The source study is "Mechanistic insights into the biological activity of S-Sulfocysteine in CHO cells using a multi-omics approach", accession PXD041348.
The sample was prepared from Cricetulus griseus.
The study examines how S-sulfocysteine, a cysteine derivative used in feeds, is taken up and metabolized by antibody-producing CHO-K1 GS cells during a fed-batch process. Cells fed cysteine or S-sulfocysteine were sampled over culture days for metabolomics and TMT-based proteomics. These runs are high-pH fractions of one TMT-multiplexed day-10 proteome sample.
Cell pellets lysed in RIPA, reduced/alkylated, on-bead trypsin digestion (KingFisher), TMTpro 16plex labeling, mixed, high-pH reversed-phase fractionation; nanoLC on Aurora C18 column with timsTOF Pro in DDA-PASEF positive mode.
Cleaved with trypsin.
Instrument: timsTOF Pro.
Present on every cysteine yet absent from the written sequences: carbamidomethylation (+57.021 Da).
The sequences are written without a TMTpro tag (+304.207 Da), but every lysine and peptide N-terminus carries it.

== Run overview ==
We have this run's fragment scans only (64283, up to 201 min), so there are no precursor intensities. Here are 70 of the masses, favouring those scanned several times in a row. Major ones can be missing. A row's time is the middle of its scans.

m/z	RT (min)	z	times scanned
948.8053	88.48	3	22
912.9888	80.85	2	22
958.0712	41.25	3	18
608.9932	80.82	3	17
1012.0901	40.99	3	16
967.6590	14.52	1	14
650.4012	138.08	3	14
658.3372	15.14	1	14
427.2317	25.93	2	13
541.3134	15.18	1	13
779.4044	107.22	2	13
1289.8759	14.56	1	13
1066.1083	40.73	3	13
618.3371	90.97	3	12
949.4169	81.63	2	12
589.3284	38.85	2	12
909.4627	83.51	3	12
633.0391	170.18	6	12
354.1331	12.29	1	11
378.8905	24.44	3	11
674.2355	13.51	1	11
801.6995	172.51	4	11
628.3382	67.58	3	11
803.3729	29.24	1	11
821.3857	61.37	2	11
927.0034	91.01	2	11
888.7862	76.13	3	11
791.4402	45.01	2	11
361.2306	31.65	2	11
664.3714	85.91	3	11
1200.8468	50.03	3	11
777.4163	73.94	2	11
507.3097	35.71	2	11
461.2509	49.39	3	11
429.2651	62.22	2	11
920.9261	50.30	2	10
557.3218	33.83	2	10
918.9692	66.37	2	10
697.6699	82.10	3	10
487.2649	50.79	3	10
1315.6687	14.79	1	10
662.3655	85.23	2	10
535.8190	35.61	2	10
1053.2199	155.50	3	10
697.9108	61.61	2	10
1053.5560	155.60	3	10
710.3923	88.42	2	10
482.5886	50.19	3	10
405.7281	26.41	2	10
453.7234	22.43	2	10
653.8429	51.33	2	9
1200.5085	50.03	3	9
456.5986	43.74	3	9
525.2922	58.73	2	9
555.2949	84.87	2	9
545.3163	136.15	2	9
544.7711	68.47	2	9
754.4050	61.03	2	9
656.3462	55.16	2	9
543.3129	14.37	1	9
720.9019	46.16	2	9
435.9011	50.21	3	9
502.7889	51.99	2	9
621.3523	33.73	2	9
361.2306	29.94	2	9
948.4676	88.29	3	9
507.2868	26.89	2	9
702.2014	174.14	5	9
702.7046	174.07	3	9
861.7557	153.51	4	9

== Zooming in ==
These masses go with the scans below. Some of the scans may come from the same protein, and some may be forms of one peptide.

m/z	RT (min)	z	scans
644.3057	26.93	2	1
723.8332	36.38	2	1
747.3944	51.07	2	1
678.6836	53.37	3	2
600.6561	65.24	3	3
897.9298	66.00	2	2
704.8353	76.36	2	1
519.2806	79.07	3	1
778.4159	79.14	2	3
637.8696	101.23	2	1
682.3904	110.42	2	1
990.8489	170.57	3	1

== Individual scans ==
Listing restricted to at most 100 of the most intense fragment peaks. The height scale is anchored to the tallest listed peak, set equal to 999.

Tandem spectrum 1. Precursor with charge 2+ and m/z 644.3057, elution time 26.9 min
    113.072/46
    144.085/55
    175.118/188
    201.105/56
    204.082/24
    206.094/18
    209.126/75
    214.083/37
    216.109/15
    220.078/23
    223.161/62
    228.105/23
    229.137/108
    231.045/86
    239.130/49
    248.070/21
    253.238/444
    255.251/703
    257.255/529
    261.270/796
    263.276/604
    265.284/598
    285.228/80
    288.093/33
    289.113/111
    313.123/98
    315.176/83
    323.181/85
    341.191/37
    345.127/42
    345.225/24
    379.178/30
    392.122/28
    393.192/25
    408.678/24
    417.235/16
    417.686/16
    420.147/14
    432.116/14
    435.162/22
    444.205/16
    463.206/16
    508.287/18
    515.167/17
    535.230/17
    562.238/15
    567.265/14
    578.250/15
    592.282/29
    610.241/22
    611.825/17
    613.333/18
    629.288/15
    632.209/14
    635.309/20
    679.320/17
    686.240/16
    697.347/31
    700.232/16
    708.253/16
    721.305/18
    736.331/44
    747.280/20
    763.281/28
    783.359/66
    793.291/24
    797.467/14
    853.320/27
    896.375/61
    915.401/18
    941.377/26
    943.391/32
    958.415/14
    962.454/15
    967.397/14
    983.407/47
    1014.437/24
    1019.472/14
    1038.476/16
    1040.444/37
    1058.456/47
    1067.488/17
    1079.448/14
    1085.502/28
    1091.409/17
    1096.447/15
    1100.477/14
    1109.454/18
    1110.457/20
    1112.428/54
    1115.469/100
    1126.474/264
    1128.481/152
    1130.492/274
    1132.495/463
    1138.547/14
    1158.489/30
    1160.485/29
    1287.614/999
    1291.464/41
Labelled peaks: 175.118: y1; 345.225: y3; 592.282: y5; 635.309: precursor-H2O(2+); 679.320: y6; 736.331: y7; 783.359: b5; 896.375: y8; 915.401: a6; 943.391: b6; 1014.437: b7; 1287.614: precursor
Best hit: SCGSSCAVR, probability 0.90

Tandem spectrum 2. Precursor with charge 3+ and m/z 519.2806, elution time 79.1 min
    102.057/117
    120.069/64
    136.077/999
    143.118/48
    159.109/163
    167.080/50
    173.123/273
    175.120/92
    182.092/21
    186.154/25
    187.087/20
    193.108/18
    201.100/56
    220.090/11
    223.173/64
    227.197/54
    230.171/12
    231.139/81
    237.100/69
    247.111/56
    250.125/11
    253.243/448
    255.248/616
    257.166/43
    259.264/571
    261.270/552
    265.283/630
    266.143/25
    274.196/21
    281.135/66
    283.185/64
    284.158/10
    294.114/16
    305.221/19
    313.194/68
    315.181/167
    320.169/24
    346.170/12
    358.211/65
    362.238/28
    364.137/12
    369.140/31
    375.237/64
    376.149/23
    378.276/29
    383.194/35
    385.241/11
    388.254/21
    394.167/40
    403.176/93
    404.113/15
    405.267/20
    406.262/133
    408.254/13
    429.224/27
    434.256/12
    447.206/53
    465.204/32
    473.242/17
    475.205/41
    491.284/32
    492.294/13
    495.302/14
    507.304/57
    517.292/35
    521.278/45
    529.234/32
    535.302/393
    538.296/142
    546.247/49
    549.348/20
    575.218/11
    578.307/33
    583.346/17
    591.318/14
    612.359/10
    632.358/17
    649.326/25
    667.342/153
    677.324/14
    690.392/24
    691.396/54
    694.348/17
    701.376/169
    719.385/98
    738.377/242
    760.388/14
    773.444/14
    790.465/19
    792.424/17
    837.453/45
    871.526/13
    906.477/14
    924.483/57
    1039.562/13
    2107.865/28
Labelled peaks: 136.077: Y immonium; 175.120: y1; 358.211: y3-NH3; 375.237: y3; 406.262: b1; 507.304: a2; 517.292: b2-H2O; 521.278: y4-NH3; 535.302: b2; 538.296: y4; 632.358: b3; 649.326: y5-H2O; 667.342: y5; 691.396: a4; 701.376: b4-H2O; 719.385: b4; 738.377: y6; 837.453: y7; 906.477: y8-H2O; 924.483: y8
Best hit: TEPSVAEYTVR, probability 0.99

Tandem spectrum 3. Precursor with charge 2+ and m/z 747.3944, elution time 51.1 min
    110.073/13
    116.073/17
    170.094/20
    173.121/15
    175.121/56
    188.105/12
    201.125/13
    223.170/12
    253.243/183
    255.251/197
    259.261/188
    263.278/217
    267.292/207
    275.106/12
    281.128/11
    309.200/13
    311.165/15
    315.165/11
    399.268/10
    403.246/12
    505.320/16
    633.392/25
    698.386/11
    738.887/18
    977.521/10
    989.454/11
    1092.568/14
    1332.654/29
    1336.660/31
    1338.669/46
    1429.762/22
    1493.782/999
Labelled peaks: 175.121: y1; 633.392: b3; 738.887: precursor-NH3(2+); 977.521: b6; 989.454: y8; 1092.568: b7
Best hit: TVQSQEDNLR, probability 0.80 or something else, probability 0.20

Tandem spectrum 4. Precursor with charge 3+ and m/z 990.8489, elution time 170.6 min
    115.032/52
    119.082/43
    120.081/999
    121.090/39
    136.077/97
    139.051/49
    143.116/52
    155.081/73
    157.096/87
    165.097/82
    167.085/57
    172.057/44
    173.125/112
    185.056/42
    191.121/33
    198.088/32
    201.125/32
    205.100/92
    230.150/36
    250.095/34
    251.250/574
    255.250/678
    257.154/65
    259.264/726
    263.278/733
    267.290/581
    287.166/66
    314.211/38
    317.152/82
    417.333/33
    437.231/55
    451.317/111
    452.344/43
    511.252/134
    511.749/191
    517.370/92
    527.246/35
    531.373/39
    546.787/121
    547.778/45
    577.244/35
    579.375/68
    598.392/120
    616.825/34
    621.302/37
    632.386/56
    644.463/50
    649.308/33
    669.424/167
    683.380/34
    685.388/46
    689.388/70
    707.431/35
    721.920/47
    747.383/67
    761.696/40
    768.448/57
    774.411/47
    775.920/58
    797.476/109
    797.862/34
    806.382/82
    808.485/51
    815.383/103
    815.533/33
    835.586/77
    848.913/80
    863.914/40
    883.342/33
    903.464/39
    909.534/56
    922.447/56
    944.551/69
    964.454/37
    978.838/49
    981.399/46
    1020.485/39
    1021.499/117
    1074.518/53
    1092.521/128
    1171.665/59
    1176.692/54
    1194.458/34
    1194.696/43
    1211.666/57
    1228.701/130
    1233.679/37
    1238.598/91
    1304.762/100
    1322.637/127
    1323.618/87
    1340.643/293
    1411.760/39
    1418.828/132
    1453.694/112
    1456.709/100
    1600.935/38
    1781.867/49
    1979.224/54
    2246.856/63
Labelled peaks: 120.081: F immonium; 451.317: y1; 517.370: b2; 598.392: y2; 632.386: b3; 669.424: y3; 721.920: y11(2+); 797.476: y4; 944.551: y5; 964.454: b6; 1021.499: b7; 1074.518: b8-H2O; 1092.521: b8; 1171.665: y8; 1211.666: y9-NH3; 1228.701: y9; 1322.637: b10-H2O; 1340.643: b10; 1453.694: b11-H2O; 1781.867: b15-H2O
Best hit: IVDDCGGAFTMGTIGGGIFQAFK, probability 0.99

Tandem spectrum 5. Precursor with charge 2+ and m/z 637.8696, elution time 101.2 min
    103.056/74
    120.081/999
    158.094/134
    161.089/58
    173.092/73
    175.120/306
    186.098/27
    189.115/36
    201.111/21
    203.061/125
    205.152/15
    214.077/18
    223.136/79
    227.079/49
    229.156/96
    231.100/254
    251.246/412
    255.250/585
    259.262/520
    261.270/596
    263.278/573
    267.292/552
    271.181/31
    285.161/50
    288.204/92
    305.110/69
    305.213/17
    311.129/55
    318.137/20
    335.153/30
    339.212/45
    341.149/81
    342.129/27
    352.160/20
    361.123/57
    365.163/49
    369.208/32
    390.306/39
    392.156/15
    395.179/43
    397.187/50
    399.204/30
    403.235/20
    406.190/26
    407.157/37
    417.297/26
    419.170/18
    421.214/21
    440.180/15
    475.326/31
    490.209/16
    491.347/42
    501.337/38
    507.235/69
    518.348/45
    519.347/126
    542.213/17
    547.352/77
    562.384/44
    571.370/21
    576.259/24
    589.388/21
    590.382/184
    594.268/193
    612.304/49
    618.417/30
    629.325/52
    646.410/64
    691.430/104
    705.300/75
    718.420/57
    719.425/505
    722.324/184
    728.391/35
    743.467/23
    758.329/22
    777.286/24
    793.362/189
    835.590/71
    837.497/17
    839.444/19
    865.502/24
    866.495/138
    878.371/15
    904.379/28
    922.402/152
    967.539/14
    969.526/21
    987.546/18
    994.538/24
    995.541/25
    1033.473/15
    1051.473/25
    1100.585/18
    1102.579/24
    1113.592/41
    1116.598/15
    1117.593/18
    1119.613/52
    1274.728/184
Labelled peaks: 158.094: y1-NH3; 175.120: y1; 271.181: y2-NH3; 288.204: y2; 390.306: a1; 403.235: y3; 519.347: a2; 547.352: b2; 612.304: y5-NH3; 618.417: a3; 629.325: y5; 646.410: b3; 728.391: y6; 743.467: b4; 839.444: y7-H2O; 969.526: b6-H2O; 987.546: b6; 1274.728: precursor
Best hit: LEVPEDIR, probability 0.45 or LEVPEDLR, probability 0.45
Mass alone cannot separate the I and L versions.

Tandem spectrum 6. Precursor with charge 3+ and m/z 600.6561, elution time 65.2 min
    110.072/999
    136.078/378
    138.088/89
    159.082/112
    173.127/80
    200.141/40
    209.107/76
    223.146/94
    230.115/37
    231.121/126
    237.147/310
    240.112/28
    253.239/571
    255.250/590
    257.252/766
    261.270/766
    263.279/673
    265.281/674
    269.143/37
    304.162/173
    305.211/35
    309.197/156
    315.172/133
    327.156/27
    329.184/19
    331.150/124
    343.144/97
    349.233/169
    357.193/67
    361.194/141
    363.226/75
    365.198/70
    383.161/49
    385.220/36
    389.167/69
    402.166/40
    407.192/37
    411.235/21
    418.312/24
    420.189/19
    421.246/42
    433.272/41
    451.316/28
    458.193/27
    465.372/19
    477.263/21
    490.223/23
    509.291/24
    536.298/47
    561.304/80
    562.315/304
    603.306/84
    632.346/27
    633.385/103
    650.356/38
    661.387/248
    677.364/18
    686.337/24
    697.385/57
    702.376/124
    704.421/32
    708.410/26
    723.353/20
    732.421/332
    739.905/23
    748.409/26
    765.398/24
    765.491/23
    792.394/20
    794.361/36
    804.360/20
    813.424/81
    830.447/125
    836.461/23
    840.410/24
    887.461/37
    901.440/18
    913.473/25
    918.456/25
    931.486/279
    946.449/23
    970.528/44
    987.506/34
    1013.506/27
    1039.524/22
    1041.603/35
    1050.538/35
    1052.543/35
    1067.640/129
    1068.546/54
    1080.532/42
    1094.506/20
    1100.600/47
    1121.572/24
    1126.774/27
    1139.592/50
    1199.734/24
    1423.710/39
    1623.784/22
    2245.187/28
Labelled peaks: 110.072: H immonium; 304.162: y2; 329.184: internal TQV; 402.166: y3-NH3; 433.272: b2; 490.223: y4; 562.315: b3; 603.306: y5; 633.385: a4; 661.387: b4; 702.376: y6; 732.421: b5; 739.905: b12-H2O(2+); 813.424: b13(2+); 830.447: y7; 913.473: y8-H2O; 931.486: y8; 970.528: b7; 1050.538: y9-H2O; 1068.546: y9; 1121.572: y10-H2O; 1139.592: y10
Best hit: AGEVAHTQVLADER, probability 0.99

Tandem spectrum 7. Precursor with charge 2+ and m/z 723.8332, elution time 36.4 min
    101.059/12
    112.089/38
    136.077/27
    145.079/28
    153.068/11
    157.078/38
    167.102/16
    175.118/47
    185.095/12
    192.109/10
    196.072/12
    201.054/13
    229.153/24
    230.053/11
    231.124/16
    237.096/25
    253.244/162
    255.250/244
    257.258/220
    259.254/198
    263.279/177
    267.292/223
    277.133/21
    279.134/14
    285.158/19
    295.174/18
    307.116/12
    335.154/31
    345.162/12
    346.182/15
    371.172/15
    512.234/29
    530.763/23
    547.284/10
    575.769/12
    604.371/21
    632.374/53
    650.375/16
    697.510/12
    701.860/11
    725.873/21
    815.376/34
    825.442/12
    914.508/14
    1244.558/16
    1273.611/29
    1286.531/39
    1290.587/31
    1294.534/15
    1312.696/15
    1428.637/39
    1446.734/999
Labelled peaks: 136.077: Y immonium; 175.118: y1; 335.154: y2
Best hit: AYGEGSGADCR, probability 0.60 or something else, probability 0.40

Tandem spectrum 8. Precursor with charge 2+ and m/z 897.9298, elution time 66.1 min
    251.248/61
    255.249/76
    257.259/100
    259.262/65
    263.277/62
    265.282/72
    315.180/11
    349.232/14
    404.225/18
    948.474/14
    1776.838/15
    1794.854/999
Labelled peaks: 404.225: y4; 948.474: b6; 1794.854: precursor
Best hit: GAAWEEPSSGN[Deamidated]GTAR, probability 0.55 or something else, probability 0.45

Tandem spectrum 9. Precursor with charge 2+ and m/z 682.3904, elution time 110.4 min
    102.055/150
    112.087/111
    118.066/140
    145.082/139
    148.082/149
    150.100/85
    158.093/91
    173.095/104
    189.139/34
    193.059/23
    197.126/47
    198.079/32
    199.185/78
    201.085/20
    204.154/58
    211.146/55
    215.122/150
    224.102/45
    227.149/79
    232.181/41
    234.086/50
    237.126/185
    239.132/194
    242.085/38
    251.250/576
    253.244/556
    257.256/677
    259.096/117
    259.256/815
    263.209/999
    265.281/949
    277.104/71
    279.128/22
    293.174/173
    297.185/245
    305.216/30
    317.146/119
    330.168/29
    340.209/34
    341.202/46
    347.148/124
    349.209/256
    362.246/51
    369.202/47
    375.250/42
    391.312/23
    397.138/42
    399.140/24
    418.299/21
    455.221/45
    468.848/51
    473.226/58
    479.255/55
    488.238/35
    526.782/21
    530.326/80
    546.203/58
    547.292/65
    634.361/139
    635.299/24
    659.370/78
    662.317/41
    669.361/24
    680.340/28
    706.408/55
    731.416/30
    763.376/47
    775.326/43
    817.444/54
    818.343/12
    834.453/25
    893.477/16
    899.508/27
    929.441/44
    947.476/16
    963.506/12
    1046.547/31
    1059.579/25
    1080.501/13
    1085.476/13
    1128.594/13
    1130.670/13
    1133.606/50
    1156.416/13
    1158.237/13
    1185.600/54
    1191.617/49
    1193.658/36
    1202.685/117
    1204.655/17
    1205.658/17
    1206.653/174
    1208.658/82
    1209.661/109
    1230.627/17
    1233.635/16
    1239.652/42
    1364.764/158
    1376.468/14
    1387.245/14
Labelled peaks: 102.055: E immonium; 112.087: R-NH3 immonium; 158.093: y1-NH3; 305.216: intact tag; 418.299: b1; 530.326: y4; 634.361: b3; 659.370: y5; 817.444: y7; 834.453: b5; 929.441: y8-NH3; 963.506: b6
Best hit: IESAEELIR, probability 0.55 or something else, probability 0.45

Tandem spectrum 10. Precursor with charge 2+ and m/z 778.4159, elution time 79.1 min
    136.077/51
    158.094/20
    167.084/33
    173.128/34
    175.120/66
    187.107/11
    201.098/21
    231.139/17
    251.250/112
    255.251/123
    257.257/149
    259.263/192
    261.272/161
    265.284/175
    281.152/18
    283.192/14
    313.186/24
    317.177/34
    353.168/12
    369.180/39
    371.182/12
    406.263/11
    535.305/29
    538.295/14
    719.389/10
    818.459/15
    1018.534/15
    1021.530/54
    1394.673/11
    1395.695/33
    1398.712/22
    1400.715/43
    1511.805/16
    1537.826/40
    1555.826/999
The same neutral mass as scan 2, at another charge and at about the same time. The peaks in common include scan 2's b1, b2, b4, y1 and y4.
Labelled peaks: 136.077: Y immonium; 158.094: y1-NH3; 175.120: y1; 406.263: b1; 535.305: b2; 538.295: y4; 719.389: b4; 818.459: b5; 1018.534: b7; 1021.530: y9; 1555.826: precursor
Best hit: TEPSVAEYTVR, probability 0.90

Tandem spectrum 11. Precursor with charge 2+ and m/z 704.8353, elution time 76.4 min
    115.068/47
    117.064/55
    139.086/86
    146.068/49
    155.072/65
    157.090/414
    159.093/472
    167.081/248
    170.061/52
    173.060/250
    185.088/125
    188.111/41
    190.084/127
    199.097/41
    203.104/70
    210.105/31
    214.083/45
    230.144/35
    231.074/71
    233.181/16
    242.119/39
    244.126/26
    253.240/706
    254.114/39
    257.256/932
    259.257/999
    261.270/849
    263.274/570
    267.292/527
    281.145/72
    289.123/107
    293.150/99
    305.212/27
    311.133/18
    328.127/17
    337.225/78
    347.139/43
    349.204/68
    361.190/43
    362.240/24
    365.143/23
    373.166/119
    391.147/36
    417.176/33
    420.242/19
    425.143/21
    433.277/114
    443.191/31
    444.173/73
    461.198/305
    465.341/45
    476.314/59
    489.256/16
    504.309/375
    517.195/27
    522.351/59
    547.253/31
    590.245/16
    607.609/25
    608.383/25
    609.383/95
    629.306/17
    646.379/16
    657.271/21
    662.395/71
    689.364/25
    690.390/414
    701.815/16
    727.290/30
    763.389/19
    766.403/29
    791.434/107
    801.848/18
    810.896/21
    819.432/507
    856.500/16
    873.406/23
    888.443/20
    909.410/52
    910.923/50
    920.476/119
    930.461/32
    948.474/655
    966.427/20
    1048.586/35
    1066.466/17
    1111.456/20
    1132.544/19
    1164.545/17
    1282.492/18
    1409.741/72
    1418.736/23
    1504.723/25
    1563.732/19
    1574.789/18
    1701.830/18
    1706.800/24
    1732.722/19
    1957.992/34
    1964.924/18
Labelled peaks: 159.093: W immonium; 190.084: y2; 305.212: intact tag; 362.240: b1; 433.277: b2; 443.191: y5-H2O; 444.173: y5-NH3; 461.198: y5; 476.314: a3; 504.309: b3; 590.245: y6; 662.395: a4; 690.390: b4; 791.434: a5; 819.432: b5; 920.476: a6; 930.461: b6-H2O; 948.474: b6; 1132.544: b8
Best hit: GAAWEEPSSGN, probability 0.99

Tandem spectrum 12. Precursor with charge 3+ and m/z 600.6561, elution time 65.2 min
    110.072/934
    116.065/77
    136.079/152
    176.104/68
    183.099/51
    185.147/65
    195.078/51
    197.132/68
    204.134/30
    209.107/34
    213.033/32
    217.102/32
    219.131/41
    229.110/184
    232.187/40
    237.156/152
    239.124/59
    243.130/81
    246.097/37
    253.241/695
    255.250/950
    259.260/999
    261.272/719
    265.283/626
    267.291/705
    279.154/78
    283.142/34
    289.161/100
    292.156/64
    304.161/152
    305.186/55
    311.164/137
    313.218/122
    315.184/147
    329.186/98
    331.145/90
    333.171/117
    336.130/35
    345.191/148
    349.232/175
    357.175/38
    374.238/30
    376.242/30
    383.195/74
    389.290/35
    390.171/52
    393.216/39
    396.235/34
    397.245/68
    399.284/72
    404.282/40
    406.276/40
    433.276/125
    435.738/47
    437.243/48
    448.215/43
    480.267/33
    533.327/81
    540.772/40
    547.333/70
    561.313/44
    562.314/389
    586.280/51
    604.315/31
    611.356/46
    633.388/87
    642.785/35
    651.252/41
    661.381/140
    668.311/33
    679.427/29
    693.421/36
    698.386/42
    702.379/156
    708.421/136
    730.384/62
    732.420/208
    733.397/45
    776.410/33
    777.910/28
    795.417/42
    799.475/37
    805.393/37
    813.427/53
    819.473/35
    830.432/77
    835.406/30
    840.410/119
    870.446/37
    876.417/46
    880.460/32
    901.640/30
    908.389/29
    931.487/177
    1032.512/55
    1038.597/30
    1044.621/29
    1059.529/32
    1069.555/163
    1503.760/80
Same precursor as scan 6 and at about the same time. Shared peaks include that scan's b3, b4, b5, b13(2+), y2, y6, y7 and y8.
Labelled peaks: 110.072: H immonium; 304.161: y2; 433.276: b2; 562.314: b3; 586.280: y5-NH3; 633.388: a4; 661.381: b4; 702.379: y6; 732.420: b5; 813.427: b13(2+); 830.432: y7; 931.487: y8
Best hit: AGEVAHTQVLADER, probability 0.99

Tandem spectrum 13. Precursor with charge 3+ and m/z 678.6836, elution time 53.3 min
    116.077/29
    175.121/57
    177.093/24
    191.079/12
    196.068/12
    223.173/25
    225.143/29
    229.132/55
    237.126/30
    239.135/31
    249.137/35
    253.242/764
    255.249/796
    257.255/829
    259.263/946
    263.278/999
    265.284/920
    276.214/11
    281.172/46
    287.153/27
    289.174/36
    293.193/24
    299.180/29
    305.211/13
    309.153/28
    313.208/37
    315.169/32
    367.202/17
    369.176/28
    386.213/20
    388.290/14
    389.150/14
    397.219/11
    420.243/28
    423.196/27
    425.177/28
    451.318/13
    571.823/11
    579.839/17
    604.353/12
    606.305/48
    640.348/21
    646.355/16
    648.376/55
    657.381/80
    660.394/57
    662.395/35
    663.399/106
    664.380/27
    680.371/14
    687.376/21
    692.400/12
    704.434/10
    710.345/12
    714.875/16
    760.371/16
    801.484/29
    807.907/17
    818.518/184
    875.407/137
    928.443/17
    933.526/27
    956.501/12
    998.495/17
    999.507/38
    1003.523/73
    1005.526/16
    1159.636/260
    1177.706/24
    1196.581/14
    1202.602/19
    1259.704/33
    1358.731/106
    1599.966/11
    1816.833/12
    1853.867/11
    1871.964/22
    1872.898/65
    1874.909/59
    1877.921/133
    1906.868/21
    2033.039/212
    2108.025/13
Labelled peaks: 420.243: b1; 451.318: y1; 606.305: b3; 704.434: y3-NH3; 714.875: y10(2+); 760.371: b5; 801.484: y4-NH3; 807.907: y12(2+); 818.518: y4; 875.407: b6; 1159.636: y7
Best hit: DGEGPDPEDPNRK, probability 0.90

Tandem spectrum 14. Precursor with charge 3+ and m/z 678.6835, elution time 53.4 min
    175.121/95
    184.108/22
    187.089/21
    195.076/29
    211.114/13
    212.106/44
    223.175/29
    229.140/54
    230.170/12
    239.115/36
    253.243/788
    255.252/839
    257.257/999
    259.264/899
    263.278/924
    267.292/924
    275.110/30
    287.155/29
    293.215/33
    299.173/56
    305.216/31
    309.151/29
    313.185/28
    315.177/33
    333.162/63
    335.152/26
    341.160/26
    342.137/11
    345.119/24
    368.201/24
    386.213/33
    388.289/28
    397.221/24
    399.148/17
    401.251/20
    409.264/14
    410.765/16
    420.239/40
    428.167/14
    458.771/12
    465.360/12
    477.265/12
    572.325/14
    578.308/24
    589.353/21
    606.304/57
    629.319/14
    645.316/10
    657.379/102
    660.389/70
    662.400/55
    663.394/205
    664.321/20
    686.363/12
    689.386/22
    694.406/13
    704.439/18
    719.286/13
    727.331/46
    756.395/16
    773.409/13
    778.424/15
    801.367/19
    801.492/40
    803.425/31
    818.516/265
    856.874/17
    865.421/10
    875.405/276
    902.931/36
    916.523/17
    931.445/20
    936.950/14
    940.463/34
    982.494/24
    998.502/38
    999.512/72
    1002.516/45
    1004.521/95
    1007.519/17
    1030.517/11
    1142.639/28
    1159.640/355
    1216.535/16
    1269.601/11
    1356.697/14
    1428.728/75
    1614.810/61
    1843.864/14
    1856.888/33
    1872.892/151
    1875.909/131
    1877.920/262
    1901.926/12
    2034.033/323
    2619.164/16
The same precursor as scan 13 and at about the same time. Recurring here: that scan's b1, b3, b6, y4 and y7.
Labelled peaks: 305.216: intact tag; 401.251: y4-NH3(2+); 420.239: b1; 458.771: y5-NH3(2+); 477.265: b2; 578.308: a3; 606.304: b3; 629.319: y8-NH3(2+); 645.316: b4-H2O; 686.363: y9(2+); 704.439: y3-NH3; 801.492: y4-NH3; 818.516: y4; 875.405: b6; 916.523: y5-NH3; 1159.640: y7; 1216.535: b9; 1428.728: y10; 1614.810: y12; 2034.033: precursor
Best hit: DGEGPDPEDPNRK, probability 0.90

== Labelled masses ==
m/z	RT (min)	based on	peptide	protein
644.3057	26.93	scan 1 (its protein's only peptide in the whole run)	SCGSSCAVR	a variant or close relative of Reticulon (A0A8C2MJ08) (rests on one peptide)
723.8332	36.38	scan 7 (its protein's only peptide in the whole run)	AYGEGSGADCR (uncertain)	Mrnip, if the peptide is right (rests on one peptide)
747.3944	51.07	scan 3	TVQSQEDNLR (uncertain)	Lta4h, if the peptide is right
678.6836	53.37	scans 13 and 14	DGEGPDPEDPNRK	Lta4h
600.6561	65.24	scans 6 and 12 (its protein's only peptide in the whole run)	AGEVAHTQVLADER	Sema3b (rests on one peptide)
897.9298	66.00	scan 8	GAAWEEPSSGN[Deamidated]GTAR (uncertain)	Rcc2, if the peptide is right
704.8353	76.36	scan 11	GAAWEEPSSGN	Rcc2
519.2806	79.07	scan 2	TEPSVAEYTVR	Dnajc3
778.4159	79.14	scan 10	TEPSVAEYTVR	Dnajc3
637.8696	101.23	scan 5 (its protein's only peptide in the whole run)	LEVPEDIR (I or L uncertain)	Anapc2 (rests on one peptide)
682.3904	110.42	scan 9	IESAEELIR (uncertain)	Dnajc3, if the peptide is right
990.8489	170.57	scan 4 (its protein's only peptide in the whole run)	IVDDCGGAFTMGTIGGGIFQAFK	Timm17a (rests on one peptide)